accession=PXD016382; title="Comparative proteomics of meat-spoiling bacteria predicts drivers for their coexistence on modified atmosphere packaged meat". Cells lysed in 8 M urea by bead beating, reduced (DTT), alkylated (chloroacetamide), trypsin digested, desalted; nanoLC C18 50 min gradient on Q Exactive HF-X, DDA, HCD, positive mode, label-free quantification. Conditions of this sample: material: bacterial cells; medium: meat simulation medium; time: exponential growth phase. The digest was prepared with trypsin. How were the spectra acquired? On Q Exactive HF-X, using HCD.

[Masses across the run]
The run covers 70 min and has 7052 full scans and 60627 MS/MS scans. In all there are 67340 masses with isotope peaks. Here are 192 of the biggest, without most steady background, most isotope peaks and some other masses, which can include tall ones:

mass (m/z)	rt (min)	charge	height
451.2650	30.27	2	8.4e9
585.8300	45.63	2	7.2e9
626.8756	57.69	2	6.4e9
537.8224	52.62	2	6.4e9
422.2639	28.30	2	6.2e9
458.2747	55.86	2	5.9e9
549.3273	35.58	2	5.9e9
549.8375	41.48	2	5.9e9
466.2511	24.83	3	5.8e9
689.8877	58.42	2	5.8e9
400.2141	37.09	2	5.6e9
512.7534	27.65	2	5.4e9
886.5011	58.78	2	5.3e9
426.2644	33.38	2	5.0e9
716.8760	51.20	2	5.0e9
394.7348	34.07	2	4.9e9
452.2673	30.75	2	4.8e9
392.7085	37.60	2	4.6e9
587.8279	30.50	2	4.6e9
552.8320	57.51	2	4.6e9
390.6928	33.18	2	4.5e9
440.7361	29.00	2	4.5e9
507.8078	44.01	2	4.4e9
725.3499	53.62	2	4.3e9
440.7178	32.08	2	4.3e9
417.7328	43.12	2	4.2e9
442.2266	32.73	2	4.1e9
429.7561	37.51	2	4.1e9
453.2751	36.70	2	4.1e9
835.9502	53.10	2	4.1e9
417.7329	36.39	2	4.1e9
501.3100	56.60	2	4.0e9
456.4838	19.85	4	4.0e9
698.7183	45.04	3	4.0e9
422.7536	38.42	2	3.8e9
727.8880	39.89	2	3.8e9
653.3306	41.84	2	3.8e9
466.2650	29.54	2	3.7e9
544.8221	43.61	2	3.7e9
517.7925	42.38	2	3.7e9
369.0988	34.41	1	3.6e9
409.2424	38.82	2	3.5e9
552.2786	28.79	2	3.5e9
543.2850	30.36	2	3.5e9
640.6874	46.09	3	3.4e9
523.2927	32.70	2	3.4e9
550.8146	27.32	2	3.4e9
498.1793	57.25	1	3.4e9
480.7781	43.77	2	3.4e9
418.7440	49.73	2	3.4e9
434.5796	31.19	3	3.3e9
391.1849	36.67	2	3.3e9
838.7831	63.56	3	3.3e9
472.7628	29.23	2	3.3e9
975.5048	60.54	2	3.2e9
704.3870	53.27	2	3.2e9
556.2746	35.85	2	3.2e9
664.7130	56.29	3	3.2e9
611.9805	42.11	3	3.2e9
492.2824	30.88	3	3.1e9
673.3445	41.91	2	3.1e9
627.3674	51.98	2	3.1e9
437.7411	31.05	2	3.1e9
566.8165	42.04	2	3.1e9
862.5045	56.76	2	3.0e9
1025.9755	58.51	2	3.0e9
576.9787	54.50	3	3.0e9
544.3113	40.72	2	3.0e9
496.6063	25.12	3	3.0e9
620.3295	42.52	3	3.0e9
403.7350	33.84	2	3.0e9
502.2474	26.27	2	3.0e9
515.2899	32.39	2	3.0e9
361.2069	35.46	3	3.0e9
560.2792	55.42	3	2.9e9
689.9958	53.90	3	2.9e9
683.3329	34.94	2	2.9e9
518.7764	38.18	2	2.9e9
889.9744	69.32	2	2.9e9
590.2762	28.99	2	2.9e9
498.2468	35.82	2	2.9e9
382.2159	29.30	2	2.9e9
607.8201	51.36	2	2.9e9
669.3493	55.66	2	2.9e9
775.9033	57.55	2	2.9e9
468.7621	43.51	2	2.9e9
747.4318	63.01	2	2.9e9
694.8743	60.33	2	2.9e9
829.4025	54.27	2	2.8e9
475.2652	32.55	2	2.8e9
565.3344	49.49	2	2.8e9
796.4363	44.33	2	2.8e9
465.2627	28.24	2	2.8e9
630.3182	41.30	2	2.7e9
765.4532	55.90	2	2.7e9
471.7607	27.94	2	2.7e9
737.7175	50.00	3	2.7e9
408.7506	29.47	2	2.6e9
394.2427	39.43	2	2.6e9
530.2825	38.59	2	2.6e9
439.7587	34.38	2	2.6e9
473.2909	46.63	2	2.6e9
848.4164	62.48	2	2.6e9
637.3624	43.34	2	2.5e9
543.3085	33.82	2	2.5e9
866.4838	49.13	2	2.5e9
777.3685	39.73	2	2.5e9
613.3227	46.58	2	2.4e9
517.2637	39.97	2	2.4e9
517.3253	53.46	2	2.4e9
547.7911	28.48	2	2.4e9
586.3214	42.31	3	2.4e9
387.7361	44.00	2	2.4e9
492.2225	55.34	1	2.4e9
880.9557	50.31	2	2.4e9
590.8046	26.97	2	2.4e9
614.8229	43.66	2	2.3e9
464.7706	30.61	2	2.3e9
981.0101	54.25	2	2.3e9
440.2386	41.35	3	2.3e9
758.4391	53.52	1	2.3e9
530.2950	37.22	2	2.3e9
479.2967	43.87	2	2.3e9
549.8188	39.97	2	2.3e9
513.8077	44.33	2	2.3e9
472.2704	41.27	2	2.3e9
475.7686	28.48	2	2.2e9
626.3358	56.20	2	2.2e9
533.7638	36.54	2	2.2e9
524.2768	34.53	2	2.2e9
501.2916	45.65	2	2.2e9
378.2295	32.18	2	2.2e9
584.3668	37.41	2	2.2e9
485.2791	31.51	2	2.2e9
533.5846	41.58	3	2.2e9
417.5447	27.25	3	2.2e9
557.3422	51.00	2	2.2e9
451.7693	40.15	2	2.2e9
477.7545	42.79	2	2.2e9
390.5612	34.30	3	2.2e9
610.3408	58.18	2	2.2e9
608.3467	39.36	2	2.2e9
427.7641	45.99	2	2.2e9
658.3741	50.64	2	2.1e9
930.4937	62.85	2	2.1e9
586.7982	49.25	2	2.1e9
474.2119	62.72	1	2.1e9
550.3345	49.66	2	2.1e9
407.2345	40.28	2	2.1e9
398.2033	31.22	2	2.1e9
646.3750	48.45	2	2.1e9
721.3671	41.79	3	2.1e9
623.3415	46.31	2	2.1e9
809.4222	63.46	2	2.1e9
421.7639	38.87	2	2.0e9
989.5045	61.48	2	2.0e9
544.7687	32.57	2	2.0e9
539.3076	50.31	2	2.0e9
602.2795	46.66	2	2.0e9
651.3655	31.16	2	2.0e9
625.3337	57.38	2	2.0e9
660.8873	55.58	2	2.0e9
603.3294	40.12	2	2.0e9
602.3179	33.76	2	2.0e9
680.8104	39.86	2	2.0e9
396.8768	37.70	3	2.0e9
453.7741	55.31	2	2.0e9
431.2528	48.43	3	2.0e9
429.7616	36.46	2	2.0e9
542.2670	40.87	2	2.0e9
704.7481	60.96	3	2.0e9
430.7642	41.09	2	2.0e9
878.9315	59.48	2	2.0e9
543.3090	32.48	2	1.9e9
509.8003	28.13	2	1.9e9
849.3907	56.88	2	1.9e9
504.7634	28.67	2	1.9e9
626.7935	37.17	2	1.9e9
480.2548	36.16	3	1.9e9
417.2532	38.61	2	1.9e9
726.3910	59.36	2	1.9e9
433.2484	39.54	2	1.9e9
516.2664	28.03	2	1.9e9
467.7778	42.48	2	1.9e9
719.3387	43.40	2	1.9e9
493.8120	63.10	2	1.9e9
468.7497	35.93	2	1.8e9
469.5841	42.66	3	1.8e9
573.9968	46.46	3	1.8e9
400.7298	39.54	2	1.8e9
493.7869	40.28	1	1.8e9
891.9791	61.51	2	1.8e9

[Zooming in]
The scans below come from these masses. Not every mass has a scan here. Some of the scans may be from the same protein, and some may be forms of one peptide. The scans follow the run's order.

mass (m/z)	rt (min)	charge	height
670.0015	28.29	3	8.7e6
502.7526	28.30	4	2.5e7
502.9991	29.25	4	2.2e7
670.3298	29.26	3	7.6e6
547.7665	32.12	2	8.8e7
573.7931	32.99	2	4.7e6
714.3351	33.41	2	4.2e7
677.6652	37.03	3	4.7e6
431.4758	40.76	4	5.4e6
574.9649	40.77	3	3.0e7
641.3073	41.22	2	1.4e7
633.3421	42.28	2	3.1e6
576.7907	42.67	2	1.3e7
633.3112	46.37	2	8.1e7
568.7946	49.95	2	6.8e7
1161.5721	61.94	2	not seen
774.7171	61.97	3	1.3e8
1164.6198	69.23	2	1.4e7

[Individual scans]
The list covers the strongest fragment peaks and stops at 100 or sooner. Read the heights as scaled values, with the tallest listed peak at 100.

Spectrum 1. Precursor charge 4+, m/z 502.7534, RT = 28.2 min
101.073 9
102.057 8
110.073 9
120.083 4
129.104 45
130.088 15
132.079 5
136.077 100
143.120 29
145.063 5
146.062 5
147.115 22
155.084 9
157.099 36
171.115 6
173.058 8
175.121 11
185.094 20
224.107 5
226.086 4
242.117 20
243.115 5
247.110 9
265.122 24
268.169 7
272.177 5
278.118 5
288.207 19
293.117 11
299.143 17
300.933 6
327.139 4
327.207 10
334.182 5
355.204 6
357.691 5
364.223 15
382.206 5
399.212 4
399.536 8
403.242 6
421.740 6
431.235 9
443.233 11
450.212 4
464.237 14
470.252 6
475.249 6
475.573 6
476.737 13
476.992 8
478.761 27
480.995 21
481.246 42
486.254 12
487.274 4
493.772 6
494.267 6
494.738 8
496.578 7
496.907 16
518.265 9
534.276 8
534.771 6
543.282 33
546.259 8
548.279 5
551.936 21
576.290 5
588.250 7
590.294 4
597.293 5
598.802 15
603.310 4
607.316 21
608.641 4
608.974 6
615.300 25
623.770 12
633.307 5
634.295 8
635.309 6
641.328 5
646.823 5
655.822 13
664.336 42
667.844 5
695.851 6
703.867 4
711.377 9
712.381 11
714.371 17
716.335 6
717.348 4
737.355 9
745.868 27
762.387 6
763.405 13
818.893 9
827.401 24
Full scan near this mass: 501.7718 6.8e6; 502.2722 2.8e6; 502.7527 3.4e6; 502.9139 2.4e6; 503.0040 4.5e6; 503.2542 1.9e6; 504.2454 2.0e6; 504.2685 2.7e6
Call: SPGIYYNQENDKNGRPR
Conf.: 99%
From: DNA-directed RNA polymerase subunit beta (rpoB, A0AB35G0Y6)
Explained peaks:
101.07: Q immonium
102.06: E immonium
136.08: Y immonium
143.12: internal-GI-CO
155.08: internal-PG
157.10: a2
171.12: internal-GI
175.12: y1
185.09: b2
224.11: b3-H2O
242.12: b3
268.17: internal-PGI
272.18: y2
278.12: internal-YN
299.14: internal-YY-CO
327.14: internal-YY
327.21: a4
334.18: internal-GIY
355.20: b4
364.22: y6++
421.74: y7++
431.24: internal-PGIY
470.25: y8-NH3++
478.76: y8++
481.00: y16++++
481.25: y16++++ M+1
518.27: b5
534.28: y9-H2O++
534.77: y9-NH3++
543.28: y9++
551.94: y13+++
598.80: y10-NH3++
607.32: y10++
608.64: y15+++
608.97: y15+++ M+1
655.82: y11-NH3++
664.34: y11++
737.36: y12-NH3++
745.87: y12++
818.89: y13-NH3++
827.40: y13++

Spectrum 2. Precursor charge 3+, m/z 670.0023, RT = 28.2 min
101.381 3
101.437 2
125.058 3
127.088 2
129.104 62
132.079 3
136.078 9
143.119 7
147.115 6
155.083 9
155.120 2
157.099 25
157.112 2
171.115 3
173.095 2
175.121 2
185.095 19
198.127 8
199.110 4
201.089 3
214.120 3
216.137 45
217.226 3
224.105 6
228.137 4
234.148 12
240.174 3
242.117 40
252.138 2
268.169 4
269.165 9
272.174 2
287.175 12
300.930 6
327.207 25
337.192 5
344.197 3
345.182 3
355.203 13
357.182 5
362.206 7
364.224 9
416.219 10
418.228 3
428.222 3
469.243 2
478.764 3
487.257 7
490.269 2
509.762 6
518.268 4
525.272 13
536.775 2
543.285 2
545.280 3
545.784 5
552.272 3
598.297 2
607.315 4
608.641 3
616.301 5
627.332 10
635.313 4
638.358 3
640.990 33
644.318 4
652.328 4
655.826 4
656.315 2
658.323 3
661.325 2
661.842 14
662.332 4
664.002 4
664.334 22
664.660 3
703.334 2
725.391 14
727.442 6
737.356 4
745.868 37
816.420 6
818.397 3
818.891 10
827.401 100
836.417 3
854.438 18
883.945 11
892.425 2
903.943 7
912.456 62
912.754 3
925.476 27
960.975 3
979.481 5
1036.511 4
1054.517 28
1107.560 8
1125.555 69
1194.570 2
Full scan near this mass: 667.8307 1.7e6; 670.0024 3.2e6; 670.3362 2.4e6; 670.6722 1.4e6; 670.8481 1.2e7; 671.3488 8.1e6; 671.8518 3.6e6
The same neutral mass as scan 1, in a different charge state and at about the same time. The peaks in common include that scan's y6++, y8++, y9++, y10++, y11++, y12++, y13++ and y15+++.
Call: SPGIYYNQENDKNGRPR
Conf.: 99%
From: DNA-directed RNA polymerase subunit beta (rpoB, A0AB35G0Y6)
Explained peaks:
127.09: internal-PG-CO
136.08: Y immonium
143.12: internal-GI-CO
155.08: internal-PG
157.10: a2
157.11: y1-H2O
171.12: internal-GI
175.12: y1
185.10: b2
214.12: a3
224.11: b3-H2O
242.12: b3
268.17: internal-PGI
272.17: y2
327.21: a4
337.19: b4-H2O
355.20: b4
364.22: y6++
478.76: y8++
518.27: b5
543.29: y9++
607.32: y10++
608.64: y15+++
640.99: y16+++
655.83: y11-NH3++
664.00: precursor-H2O+++
664.33: y11++
727.44: y6
737.36: y12-NH3++
745.87: y12++
818.40: y13-H2O++
818.89: y13-NH3++
827.40: y13++
883.95: y14++
903.94: y15-NH3++
912.46: y15++
960.98: y16++
Likely also present: SKAEAESLYQSK [z=2] - y1 147.12, b2 216.14, y2 234.15, b3 287.18, y3 362.21, b4 416.22, b5 487.26, y4 525.27, b6 616.30, y5 638.36, b7 703.33, y6 725.39, b8 816.42, y7 854.44, y8 925.48, b9 979.48, y9 1054.52, y10 1125.56

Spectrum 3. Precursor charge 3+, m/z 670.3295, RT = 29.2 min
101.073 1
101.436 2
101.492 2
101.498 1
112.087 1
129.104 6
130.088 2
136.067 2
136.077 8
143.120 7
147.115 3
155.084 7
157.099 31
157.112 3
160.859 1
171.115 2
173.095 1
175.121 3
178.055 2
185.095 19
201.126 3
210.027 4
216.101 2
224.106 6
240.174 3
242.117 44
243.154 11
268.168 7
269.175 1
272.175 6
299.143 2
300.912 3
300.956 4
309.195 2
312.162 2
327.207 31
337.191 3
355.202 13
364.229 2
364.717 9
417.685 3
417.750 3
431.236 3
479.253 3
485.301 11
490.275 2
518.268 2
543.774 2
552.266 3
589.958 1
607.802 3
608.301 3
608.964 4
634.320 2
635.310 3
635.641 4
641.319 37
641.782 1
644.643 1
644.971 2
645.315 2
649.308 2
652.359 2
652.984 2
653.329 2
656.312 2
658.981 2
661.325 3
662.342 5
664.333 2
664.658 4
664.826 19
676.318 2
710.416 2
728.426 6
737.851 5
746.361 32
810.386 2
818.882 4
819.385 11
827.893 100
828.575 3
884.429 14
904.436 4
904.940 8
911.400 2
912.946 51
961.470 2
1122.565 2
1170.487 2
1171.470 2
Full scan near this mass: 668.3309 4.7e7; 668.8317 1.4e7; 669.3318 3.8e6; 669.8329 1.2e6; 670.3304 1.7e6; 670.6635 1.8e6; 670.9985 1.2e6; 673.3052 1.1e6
Compared with scan 2, this peptide measures about 0.98 Da heavier. The peaks in common include scan 2's b2, b3, b4, b5, y1 and y2. Shifted by that mass, divided by the ion's charge: that scan's y6 to 728.43, y6++ to 364.72, y8++ to 479.25, y9++ to 543.77, y10++ to 607.80.
Call: SPGIYYNQENDKN[Deamidated]GRPR
Conf.: 98%
From: DNA-directed RNA polymerase subunit beta (rpoB, A0AB35G0Y6)
Explained peaks:
101.07: Q immonium
112.09: R-NH3 immonium
136.08: Y immonium
143.12: internal-GI-CO
155.08: internal-PG
157.10: a2
157.11: y1-H2O
171.12: internal-GI
175.12: y1
185.10: b2
224.11: b3-H2O
242.12: b3
243.15: y4++
268.17: internal-PGI
272.18: y2
327.21: a4
337.19: b4-H2O
355.20: b4
364.72: y6++
431.24: internal-PGIY
479.25: y8++
485.30: y4
490.28: a5
518.27: b5
543.77: y9++
589.96: y14+++
607.80: y10++
608.30: y10++ M+1
608.96: y15+++
641.32: y16+++
656.31: y11-NH3++
664.66: precursor-NH3+++
664.83: y11++
728.43: y6
737.85: y12-NH3++
746.36: y12++
818.88: y13-H2O++
819.39: y13-NH3++
827.89: y13++
884.43: y14++
904.44: y15-NH3++
904.94: y15-NH3++ M+1
912.95: y15++
961.47: y16++

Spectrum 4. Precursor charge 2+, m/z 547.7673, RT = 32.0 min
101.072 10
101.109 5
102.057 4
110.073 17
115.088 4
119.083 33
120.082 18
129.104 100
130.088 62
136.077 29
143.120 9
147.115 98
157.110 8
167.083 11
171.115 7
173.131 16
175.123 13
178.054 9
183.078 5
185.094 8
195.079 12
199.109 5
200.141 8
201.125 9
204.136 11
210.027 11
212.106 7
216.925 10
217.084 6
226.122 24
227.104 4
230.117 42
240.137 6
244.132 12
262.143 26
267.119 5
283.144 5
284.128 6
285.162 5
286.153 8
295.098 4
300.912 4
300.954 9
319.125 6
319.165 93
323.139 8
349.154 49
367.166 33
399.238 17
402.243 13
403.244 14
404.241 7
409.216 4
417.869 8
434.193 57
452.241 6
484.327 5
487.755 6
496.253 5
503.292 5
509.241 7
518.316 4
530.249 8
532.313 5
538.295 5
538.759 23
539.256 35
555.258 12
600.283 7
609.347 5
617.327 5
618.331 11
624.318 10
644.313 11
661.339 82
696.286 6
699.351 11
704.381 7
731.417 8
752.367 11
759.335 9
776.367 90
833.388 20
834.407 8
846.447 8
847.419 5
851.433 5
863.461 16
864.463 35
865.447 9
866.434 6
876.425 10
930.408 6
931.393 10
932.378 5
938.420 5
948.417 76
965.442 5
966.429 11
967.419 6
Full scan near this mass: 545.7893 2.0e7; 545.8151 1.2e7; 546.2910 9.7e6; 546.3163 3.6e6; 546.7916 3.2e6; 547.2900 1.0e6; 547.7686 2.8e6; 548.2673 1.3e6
Call: RELFDDGDK
Conf.: 99%
From: YlxR family protein (KII88_00890, A0AB35FWX8)
Explained peaks:
101.11: K immonium
102.06: E immonium
120.08: F immonium
129.10: y1-H2O
130.09: y1-NH3
147.12: y1
244.13: y2-H2O
262.14: y2
286.15: b2
319.17: y3
399.24: b3
434.19: y4
538.76: precursor-H2O++
539.26: precursor-NH3++
644.31: b5-NH3
661.34: b5
696.29: y6
759.34: b6-NH3
776.37: b6
833.39: b7
930.41: b8-H2O
931.39: b8-NH3
938.42: y8
948.42: b8

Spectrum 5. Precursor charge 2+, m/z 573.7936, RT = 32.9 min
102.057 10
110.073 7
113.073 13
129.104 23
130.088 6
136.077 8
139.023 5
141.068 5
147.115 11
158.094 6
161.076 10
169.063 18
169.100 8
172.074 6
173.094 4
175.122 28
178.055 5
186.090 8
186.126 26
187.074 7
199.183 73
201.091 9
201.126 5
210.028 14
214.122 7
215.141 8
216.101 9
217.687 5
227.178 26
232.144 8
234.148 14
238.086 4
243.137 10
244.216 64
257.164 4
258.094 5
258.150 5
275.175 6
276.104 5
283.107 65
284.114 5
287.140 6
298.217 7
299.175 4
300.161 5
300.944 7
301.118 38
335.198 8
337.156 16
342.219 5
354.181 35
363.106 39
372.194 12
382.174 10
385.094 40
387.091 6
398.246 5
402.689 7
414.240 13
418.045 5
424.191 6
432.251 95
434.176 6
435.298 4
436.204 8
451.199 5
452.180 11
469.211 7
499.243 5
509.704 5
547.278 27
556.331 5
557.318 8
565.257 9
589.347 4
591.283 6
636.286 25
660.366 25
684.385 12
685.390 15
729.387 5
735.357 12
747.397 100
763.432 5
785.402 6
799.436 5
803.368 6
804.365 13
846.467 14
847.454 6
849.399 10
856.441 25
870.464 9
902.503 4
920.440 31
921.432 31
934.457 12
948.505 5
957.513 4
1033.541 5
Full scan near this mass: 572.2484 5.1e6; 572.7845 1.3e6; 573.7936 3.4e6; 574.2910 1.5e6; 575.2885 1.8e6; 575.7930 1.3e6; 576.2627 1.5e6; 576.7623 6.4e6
Call: EGNVSLDPTSK
Conf.: 99%
From: YlxR family protein (KII88_00890, A0AB35FWX8)
Explained peaks:
102.06: a1
129.10: y1-H2O
130.09: y1-NH3
147.12: y1
169.06: b2-H2O
187.07: b2
234.15: y2
283.11: b3-H2O
301.12: b3
335.20: y3
382.17: b4-H2O
414.24: y4-H2O
432.25: y4
469.21: b5-H2O
547.28: y5
660.37: y6
729.39: y7-H2O
747.40: y7
846.47: y8
Likely also present: IIANVAEGGM[Oxidation]R [z=2] - y1 175.12, b2 227.18, b3 298.22, y4 436.20, y6 636.29, y7 735.36, y8 849.40, y9 920.44

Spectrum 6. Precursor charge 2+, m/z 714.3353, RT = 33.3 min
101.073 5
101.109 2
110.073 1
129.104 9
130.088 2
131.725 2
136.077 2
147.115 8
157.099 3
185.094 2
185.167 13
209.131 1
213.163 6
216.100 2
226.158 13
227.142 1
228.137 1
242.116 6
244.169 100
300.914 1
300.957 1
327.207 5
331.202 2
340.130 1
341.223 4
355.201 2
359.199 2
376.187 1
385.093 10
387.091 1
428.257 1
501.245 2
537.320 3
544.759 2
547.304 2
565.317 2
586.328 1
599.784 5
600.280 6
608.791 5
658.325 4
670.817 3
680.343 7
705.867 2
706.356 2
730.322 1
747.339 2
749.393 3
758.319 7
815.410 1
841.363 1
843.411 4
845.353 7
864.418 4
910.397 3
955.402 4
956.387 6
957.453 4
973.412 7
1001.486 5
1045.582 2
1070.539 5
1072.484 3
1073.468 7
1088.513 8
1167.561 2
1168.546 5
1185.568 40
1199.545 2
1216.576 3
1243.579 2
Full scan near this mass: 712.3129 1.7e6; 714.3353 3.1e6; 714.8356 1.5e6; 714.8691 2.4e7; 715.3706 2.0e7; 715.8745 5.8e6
Against scan 1, the neutral mass is about 580.33 Da lighter. Recurring here: scan 1's b2, b3 and b4.
Call: SPGIYYNQENDK
Conf.: 90%
From: DNA-directed RNA polymerase subunit beta (rpoB, A0AB35G0Y6)
Explained peaks:
101.07: Q immonium
101.11: K immonium
129.10: y1-H2O
130.09: y1-NH3
136.08: Y immonium
147.12: y1
157.10: a2
185.09: b2
242.12: b3
327.21: a4
355.20: b4
376.19: y3
670.82: y11++
747.34: y6
910.40: y7
1073.47: y8
1168.55: y9-H2O
1243.58: y10
Likely also present: LVQSHDYNLDPK [z=2] - b2 213.16, y2 244.17, b3 341.22, y3 359.20, b4 428.26, b5 565.32, y5 586.33, b6 680.34, y6 749.39, b7 843.41, y7 864.42, b8 957.45, y8 1001.49, b9 1070.54, y9 1088.51, b10 1185.57, y10 1216.58

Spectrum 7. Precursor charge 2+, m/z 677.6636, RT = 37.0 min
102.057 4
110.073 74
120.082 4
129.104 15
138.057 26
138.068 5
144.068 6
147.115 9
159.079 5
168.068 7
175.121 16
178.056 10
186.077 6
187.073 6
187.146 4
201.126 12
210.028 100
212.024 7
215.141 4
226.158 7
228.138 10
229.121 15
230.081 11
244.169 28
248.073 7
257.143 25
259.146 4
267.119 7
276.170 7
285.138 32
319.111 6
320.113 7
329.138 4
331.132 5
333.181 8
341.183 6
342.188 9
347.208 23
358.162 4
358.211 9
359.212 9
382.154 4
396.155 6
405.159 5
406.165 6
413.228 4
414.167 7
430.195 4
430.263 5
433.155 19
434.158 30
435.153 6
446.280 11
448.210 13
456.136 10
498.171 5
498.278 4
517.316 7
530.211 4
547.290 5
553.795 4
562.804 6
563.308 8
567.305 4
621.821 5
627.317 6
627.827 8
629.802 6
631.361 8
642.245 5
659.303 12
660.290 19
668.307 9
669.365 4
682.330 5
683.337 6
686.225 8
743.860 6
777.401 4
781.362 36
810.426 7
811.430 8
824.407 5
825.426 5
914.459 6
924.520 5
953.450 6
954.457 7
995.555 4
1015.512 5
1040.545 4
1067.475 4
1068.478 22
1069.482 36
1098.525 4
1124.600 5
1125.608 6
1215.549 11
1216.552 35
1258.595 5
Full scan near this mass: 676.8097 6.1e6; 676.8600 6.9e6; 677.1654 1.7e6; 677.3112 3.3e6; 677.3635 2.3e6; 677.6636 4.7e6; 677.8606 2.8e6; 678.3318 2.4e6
Call: not identified

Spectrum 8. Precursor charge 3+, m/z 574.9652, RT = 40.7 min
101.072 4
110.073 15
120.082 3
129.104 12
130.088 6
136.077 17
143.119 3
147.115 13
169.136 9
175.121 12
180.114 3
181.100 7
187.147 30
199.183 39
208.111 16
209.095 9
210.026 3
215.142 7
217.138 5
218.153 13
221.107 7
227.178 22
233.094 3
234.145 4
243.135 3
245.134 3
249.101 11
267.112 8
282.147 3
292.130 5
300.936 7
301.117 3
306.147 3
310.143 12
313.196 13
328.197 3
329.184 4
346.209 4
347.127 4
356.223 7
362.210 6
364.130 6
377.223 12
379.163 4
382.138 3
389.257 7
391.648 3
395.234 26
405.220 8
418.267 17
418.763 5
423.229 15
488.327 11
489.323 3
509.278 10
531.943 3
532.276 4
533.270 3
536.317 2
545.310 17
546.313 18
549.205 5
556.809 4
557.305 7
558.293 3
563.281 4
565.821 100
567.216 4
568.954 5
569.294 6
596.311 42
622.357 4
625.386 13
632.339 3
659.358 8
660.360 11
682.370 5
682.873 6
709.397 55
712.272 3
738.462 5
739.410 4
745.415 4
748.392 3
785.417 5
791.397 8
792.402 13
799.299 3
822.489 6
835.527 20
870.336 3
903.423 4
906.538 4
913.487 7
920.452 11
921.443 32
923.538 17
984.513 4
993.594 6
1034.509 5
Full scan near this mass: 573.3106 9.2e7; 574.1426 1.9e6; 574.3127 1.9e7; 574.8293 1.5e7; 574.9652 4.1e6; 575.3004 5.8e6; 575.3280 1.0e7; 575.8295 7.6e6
Call: EHDANYSAPLHVTLR
Conf.: 99%
From: DNA-directed RNA polymerase subunit beta (rpoB, A0AB35G0Y6)
Explained peaks:
110.07: H immonium
136.08: Y immonium
175.12: y1
249.10: b2-H2O
267.11: b2
313.20: y5++
364.13: b3-H2O
382.14: b3
389.26: y3
418.27: y7++
488.33: y4
549.21: b5-H2O
567.22: b5
568.95: precursor-H2O+++
569.29: precursor-NH3+++
625.39: y5
712.27: b6-H2O
738.46: y6
799.30: b7-H2O
835.53: y7
870.34: b8-H2O
993.59: y9

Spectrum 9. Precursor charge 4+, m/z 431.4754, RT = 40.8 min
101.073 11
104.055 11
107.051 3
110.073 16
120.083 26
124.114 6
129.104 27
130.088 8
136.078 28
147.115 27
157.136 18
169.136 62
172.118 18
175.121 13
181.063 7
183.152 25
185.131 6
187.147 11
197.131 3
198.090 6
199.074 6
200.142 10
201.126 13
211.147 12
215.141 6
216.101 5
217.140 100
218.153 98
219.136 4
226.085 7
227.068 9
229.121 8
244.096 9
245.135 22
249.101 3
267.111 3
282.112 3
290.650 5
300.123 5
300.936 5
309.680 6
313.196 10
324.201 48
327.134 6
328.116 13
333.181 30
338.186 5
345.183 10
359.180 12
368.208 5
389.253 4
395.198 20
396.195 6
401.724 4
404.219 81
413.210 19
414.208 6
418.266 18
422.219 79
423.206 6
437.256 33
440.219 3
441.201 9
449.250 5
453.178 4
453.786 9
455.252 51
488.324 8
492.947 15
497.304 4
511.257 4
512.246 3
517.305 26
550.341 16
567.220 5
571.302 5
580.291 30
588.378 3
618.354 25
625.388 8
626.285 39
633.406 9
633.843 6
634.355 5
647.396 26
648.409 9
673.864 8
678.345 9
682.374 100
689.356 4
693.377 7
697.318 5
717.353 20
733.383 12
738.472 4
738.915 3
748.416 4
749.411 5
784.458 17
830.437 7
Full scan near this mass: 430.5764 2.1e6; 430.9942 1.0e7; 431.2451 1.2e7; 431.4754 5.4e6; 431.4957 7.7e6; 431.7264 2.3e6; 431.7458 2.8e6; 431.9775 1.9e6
Same neutral mass as scan 8, at another charge and at about the same time. Recurring here: scan 8's b5, y1, y3, y4, y5, y5++, y6 and y7++.
Call: EHDANYSAPLHVTLR
Conf.: 90%
From: DNA-directed RNA polymerase subunit beta (rpoB, A0AB35G0Y6)
Explained peaks:
110.07: H immonium
136.08: Y immonium
175.12: y1
249.10: b2-H2O
267.11: b2
313.20: y5++
389.25: y3
418.27: y7++
453.18: b4
453.79: y8++
488.32: y4
497.30: y9++
567.22: b5
625.39: y5
738.47: y6
Likely also present: LMIPNRPDHPIVYR [z=4] - b2 245.14, y2 338.19, y3 437.26, y4 550.34, y5 647.40, y6 784.46

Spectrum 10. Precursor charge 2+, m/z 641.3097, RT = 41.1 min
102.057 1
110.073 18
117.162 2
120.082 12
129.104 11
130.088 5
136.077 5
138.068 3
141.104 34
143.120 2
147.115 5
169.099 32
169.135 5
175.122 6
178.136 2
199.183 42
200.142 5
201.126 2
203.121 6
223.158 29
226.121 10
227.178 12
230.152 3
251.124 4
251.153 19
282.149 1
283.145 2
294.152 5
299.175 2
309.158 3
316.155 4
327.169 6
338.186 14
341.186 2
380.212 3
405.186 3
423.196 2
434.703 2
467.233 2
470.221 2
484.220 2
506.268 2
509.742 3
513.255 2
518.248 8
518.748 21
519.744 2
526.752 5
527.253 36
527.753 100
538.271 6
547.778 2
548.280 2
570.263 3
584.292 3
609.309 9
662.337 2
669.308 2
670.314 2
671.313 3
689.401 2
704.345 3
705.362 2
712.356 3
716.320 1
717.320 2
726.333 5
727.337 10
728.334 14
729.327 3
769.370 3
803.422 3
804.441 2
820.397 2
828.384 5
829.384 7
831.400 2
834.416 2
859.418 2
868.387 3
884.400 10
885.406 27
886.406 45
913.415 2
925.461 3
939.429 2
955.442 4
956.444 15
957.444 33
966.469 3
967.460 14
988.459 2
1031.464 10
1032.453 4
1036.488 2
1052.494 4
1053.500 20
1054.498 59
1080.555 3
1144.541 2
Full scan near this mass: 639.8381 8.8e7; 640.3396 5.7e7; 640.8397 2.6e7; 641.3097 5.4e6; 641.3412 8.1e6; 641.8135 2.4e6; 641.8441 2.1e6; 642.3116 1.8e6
Call: HIFDQAFEM[Oxidation]K
Conf.: 90%
From: YlxR family protein (KII88_00890, A0AB35FWX8)
Explained peaks:
102.06: E immonium
110.07: H immonium
120.08: F immonium
129.10: y1-H2O
130.09: y1-NH3
147.12: y1
223.16: a2
230.15: y2-CH4SO
251.15: b2
294.15: y2
380.21: b3-H2O
405.19: y3-H2O
423.20: y3
506.27: y4-CH4SO
513.26: b4
570.26: y4
609.31: precursor-CH4SO++
705.36: y6-CH4SO
712.36: b6
769.37: y6
820.40: y7-CH4SO
859.42: b7
884.40: y7
967.46: y8-CH4SO
988.46: b8
1031.46: y8
1080.56: y9-CH4SO
1144.54: y9

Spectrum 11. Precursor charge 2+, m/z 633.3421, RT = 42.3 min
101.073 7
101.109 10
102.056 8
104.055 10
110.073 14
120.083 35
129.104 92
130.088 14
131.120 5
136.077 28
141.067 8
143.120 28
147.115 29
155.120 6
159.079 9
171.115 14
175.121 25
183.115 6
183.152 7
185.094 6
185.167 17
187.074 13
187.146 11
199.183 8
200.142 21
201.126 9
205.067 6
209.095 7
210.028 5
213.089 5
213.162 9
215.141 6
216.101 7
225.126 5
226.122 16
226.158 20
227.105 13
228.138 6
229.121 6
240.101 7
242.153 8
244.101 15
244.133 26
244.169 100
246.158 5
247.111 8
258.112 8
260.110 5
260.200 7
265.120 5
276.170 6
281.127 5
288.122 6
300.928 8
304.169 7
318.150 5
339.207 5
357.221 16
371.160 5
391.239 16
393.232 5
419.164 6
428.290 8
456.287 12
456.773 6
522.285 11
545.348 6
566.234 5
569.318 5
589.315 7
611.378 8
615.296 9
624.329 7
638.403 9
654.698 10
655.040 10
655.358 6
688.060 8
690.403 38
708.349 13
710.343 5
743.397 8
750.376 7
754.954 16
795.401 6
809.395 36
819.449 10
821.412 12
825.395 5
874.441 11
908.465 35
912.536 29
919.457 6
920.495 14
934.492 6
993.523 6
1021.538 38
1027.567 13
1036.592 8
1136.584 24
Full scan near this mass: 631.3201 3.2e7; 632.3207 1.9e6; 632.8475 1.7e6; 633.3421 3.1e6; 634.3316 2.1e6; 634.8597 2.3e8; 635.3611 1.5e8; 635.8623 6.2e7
Call: KDIVTGEMFPK with an M+1 precursor
Conf.: 99%
From: YlxR family protein (KII88_00890, A0AB35FWX8)
Explained peaks:
101.11: a1
102.06: E immonium
104.06: M immonium
120.08: F immonium
129.10: y1-H2O
130.09: y1-NH3
147.12: y1
226.12: b2-H2O
226.16: y2-H2O
227.11: b2-NH3
244.13: b2
244.17: y2
288.12: internal-TGE
339.21: b3-H2O
357.22: b3
391.24: y3
419.16: internal-TGEM
428.29: a4
456.29: b4
522.29: y4
624.33: precursor-NH3++
708.35: y6
743.40: b7
809.40: y7
874.44: b8
908.47: y8
1021.54: y9
1136.58: y10

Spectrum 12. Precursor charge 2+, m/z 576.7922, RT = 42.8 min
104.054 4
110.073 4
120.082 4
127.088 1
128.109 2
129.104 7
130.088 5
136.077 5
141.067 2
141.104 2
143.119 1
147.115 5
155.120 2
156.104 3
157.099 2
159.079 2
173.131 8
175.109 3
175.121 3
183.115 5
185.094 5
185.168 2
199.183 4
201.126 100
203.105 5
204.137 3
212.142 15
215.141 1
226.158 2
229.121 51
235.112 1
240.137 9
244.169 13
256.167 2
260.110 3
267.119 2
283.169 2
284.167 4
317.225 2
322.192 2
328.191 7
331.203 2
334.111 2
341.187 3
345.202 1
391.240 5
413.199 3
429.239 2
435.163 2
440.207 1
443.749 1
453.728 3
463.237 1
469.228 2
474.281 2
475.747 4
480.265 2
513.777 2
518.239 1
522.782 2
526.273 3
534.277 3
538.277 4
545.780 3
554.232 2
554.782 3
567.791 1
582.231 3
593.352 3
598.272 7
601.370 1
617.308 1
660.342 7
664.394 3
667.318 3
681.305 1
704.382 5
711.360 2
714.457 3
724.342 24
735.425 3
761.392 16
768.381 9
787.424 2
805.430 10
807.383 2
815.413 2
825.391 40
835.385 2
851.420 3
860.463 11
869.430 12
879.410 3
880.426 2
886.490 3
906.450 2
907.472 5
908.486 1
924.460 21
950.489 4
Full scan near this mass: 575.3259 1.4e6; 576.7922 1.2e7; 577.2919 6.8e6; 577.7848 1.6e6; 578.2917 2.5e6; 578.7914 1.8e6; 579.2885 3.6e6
Call: DIVTGEM[Oxidation]FPK
Conf.: 99%
From: YlxR family protein (KII88_00890, A0AB35FWX8)
Explained peaks:
104.05: M immonium
120.08: F immonium
129.10: y1-H2O
130.09: y1-NH3
141.07: internal-TG-H2O
147.12: y1
159.08: internal-TG
201.13: a2
226.16: y2-H2O
229.12: b2
244.17: y2
328.19: b3
334.11: internal-GEM[Oxidation]
391.24: y3
413.20: y7++
429.24: b4
435.16: internal-TGEM[Oxidation]
453.73: y8-H2O++
538.28: y4
567.79: precursor-H2O++
660.34: y6-CH4SO
667.32: y5
724.34: y6
761.39: y7-CH4SO
807.38: y7-H2O
825.39: y7
860.46: y8-CH4SO
906.45: y8-H2O
924.46: y8
Likely also present: MNGDAALAFSR [z=2] - y1 175.12, y4 480.27, y5 593.35, y7 735.43, y9 907.47

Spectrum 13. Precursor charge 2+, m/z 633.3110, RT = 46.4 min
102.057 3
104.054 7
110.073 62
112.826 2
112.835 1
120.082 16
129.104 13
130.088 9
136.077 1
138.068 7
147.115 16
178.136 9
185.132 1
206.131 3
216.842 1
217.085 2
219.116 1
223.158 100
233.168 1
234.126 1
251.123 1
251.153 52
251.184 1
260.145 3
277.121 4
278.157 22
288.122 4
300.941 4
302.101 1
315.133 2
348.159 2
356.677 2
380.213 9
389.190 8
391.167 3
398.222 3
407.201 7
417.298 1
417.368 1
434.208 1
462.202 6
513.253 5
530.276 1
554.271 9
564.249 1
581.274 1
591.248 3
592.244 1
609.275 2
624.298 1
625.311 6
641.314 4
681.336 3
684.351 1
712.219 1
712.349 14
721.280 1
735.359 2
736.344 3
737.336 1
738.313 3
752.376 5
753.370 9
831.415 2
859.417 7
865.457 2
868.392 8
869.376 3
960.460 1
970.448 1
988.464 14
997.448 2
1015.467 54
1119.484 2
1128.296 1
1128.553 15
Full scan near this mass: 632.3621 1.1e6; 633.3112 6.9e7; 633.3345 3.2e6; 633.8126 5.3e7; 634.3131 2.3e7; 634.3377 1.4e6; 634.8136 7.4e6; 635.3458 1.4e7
Against scan 10, this peptide measures about 16.00 Da lighter. Recurring here: that scan's b2, b4, b6, b7, b8 and y1. Shifted by that mass: scan 10's y2 to 278.16, y3 to 407.20, y4 to 554.27, y6 to 753.37, y7 to 868.39.
Call: HIFDQAFEMK
Conf.: 99%
From: YlxR family protein (KII88_00890, A0AB35FWX8)
Explained peaks:
102.06: E immonium
104.05: M immonium
110.07: H immonium
120.08: F immonium
129.10: y1-H2O
130.09: y1-NH3
147.12: y1
219.12: internal-AF
223.16: a2
251.15: b2
260.15: y2-H2O
277.12: internal-FE
278.16: y2
315.13: internal-DQA
348.16: internal-AFE
356.68: b6++
380.21: b3-H2O
389.19: y3-H2O
391.17: internal-FDQ
398.22: b3
407.20: y3
462.20: internal-FDQA
513.25: b4
554.27: y4
625.31: y5
641.31: b5
684.35: a6
712.35: b6
735.36: y6-H2O
736.34: y6-NH3
753.37: y6
859.42: b7
868.39: y7
970.45: b8-H2O
988.46: b8
997.45: y8-H2O
1015.47: y8
1128.55: y9

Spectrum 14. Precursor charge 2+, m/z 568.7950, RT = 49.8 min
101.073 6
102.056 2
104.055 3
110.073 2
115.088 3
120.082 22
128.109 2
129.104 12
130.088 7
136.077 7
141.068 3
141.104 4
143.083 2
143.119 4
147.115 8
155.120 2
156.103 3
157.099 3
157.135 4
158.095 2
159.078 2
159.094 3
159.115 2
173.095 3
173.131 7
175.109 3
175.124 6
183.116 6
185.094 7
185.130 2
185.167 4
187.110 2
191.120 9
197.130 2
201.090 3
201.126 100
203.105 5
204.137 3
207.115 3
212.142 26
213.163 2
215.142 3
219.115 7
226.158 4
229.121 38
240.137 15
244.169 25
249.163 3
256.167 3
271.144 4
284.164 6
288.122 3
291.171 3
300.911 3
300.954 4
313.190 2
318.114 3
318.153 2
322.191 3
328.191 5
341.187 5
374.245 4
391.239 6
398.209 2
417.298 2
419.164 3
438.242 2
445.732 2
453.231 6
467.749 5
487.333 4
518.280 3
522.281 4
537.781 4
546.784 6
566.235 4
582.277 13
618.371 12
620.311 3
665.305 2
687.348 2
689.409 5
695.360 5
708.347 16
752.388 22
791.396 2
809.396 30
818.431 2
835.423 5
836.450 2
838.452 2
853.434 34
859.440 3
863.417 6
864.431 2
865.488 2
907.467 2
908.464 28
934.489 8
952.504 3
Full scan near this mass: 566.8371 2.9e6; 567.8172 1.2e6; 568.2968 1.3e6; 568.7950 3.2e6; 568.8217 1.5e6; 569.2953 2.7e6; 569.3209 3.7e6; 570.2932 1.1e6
Relative to scan 12, the neutral mass is about 15.99 Da lighter. The peaks in common include that scan's b2, b3, y1, y2 and y3. Moved by the same mass: that scan's y4 to 522.28, y6 to 708.35, y7 to 809.40, y8 to 908.46.
Call: DIVTGEMFPK
Conf.: 99%
From: YlxR family protein (KII88_00890, A0AB35FWX8)
Explained peaks:
102.06: E immonium
104.06: M immonium
120.08: F immonium
129.10: y1-H2O
130.09: y1-NH3
141.07: internal-TG-H2O
147.12: y1
159.08: internal-TG
185.17: internal-IV-CO
201.13: a2
213.16: internal-IV
226.16: y2-H2O
229.12: b2
244.17: y2
288.12: internal-TGE
318.11: internal-GEM
328.19: b3
391.24: y3
419.16: internal-TGEM
445.73: y8-H2O++
522.28: y4
708.35: y6
809.40: y7
908.46: y8

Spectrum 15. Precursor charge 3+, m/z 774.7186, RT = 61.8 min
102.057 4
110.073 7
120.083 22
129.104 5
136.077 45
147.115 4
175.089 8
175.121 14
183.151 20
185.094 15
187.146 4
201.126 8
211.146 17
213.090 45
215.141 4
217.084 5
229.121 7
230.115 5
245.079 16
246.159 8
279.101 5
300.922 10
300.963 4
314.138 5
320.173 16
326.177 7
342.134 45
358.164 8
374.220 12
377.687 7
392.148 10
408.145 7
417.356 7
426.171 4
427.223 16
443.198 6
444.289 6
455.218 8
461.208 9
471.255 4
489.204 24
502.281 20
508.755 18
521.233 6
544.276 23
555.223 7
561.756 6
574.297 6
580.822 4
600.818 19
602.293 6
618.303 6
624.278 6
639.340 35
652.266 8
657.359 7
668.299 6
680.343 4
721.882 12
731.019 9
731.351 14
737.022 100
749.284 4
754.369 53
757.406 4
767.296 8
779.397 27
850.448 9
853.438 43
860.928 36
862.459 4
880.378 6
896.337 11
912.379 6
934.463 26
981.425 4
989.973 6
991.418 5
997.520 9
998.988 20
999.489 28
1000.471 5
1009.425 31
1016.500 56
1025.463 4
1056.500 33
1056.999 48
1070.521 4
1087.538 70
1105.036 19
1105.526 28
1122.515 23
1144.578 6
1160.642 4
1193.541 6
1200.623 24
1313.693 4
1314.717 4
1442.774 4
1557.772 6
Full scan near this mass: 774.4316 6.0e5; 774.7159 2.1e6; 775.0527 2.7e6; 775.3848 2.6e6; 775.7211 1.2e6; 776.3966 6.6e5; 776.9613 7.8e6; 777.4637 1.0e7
Call: IPDEFYDELIAYVDHQQAR
Conf.: 99%
From: YlxR family protein (KII88_00890, A0AB35FWX8)
Explained peaks:
102.06: E immonium
110.07: H immonium
120.08: F immonium
136.08: Y immonium
175.12: y1
183.15: a2
185.09: internal-PD-CO
211.15: b2
213.09: internal-PD
217.08: internal-DE-CO
245.08: internal-DE
246.16: y2
279.10: internal-YD
320.17: y5++
326.18: b3
342.13: internal-PDE
358.16: internal-DEL
374.22: y3
377.69: y6++
392.15: internal-DEF
408.15: internal-YDE
426.17: internal-FYD
427.22: y7++
455.22: b4
489.20: internal-PDEF
502.28: y4
508.76: y8++
521.23: internal-YDEL
544.28: y9++
574.30: a5
600.82: y10++
602.29: b5
639.34: y5
652.27: internal-PDEFY
657.36: y11++
721.88: y12++
737.02: y18+++
754.37: y6
767.30: internal-PDEFYD
779.40: y13++
853.44: y7
860.93: y14++
880.38: b7
934.46: y15++
989.97: y16-H2O++
991.42: b8-H2O
998.99: y16++
999.49: y8-NH3
1009.43: b8
1016.50: y8
1056.50: y17++
1057.00: y17++ M+1
1070.52: y9-NH3
1087.54: y9
1105.04: y18++
1122.52: b9
1200.62: y10
1442.77: y12
1557.77: y13

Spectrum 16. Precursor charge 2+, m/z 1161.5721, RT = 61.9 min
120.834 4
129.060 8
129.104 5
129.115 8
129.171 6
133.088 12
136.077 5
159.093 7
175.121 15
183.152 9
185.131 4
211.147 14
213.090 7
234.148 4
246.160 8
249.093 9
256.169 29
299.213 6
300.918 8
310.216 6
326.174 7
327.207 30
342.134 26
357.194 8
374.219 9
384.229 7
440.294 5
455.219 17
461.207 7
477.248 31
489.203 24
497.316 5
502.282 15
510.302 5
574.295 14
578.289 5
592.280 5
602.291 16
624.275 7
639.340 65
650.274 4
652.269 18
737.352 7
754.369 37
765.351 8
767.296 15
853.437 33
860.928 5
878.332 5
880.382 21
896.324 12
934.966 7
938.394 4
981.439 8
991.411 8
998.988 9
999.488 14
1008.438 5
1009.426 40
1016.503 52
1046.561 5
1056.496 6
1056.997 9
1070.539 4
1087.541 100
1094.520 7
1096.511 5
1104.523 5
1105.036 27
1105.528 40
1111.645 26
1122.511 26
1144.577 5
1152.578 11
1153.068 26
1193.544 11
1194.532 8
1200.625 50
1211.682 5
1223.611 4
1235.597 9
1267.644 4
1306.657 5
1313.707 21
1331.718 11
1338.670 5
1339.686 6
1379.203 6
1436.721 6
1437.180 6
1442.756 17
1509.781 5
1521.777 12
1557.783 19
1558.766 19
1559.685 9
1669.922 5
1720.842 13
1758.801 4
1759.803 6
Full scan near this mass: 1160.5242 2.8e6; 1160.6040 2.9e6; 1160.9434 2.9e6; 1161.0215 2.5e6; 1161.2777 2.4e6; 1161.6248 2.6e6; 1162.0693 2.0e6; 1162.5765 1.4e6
The same neutral mass as scan 15, in a different charge state and at about the same time. The peaks in common include that scan's y9, y10, y12, y13, y14++, y16++, y17++ and y18++.
Call: IPDEFYDELIAYVDHQQAR
Conf.: 99%
From: YlxR family protein (KII88_00890, A0AB35FWX8)
Explained peaks:
129.12: R immonium
136.08: Y immonium
175.12: y1
183.15: a2
185.13: internal-IA
211.15: b2
213.09: internal-PD
246.16: y2
326.17: b3
342.13: internal-PDE
357.19: y3-NH3
374.22: y3
455.22: b4
489.20: internal-PDEF
502.28: y4
574.30: a5
602.29: b5
639.34: y5
652.27: internal-PDEFY
754.37: y6
765.35: b6
767.30: internal-PDEFYD
853.44: y7
860.93: y14++
880.38: b7
991.41: b8-H2O
998.99: y16++
999.49: y16++ M+1
1009.43: b8
1016.50: y8
1056.50: y17++
1057.00: y17++ M+1
1087.54: y9
1094.52: a9
1096.51: y18-NH3++
1105.04: y18++
1105.53: y18++ M+1
1122.51: b9
1200.63: y10
1235.60: b10
1313.71: y11
1442.76: y12
1557.78: y13
1720.84: y14
Likely also present: AALAIGIDGIFAEVHPNPPEAISDQDSQLYLSK [z=3] - y2 234.15, b3 256.17, b4 327.21, b5 440.29, b6 497.32, y4 510.30

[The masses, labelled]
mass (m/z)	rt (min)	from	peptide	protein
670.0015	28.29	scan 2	SPGIYYNQENDKNGRPR	rpoB
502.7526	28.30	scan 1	SPGIYYNQENDKNGRPR	rpoB
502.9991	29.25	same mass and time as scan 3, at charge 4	SPGIYYNQENDKN[Deamidated]GRPR	rpoB
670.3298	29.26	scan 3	SPGIYYNQENDKN[Deamidated]GRPR	rpoB
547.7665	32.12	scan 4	RELFDDGDK	YlxR family protein (A0AB35FWX8)
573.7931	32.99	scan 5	EGNVSLDPTSK	YlxR family protein (A0AB35FWX8)
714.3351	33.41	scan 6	SPGIYYNQENDK	rpoB
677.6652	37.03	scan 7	unknown	-
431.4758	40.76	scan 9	EHDANYSAPLHVTLR	rpoB
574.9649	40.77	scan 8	EHDANYSAPLHVTLR	rpoB
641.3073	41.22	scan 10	HIFDQAFEM[Oxidation]K	YlxR family protein (A0AB35FWX8)
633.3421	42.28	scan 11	KDIVTGEMFPK with an M+1 precursor	YlxR family protein (A0AB35FWX8)
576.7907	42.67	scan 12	DIVTGEM[Oxidation]FPK	YlxR family protein (A0AB35FWX8)
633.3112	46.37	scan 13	HIFDQAFEMK	YlxR family protein (A0AB35FWX8)
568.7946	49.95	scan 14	DIVTGEMFPK	YlxR family protein (A0AB35FWX8)
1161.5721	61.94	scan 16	IPDEFYDELIAYVDHQQAR	YlxR family protein (A0AB35FWX8)
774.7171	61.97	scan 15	IPDEFYDELIAYVDHQQAR	YlxR family protein (A0AB35FWX8)
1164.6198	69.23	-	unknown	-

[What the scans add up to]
- Scans 1, 2, 3, 6, 8 and 9: 3 peptides of DNA-directed RNA polymerase subunit beta (rpoB, A0AB35G0Y6). These scans cover residues 83-97 and 141-157 of its 1204 residues.
- Scans 4, 5, 10, 11, 12, 13, 14, 15 and 16: 6 peptides of YlxR family protein (KII88_00890, A0AB35FWX8). These scans cover residues 11-21, 32-42 and 64-101 of its 101 residues.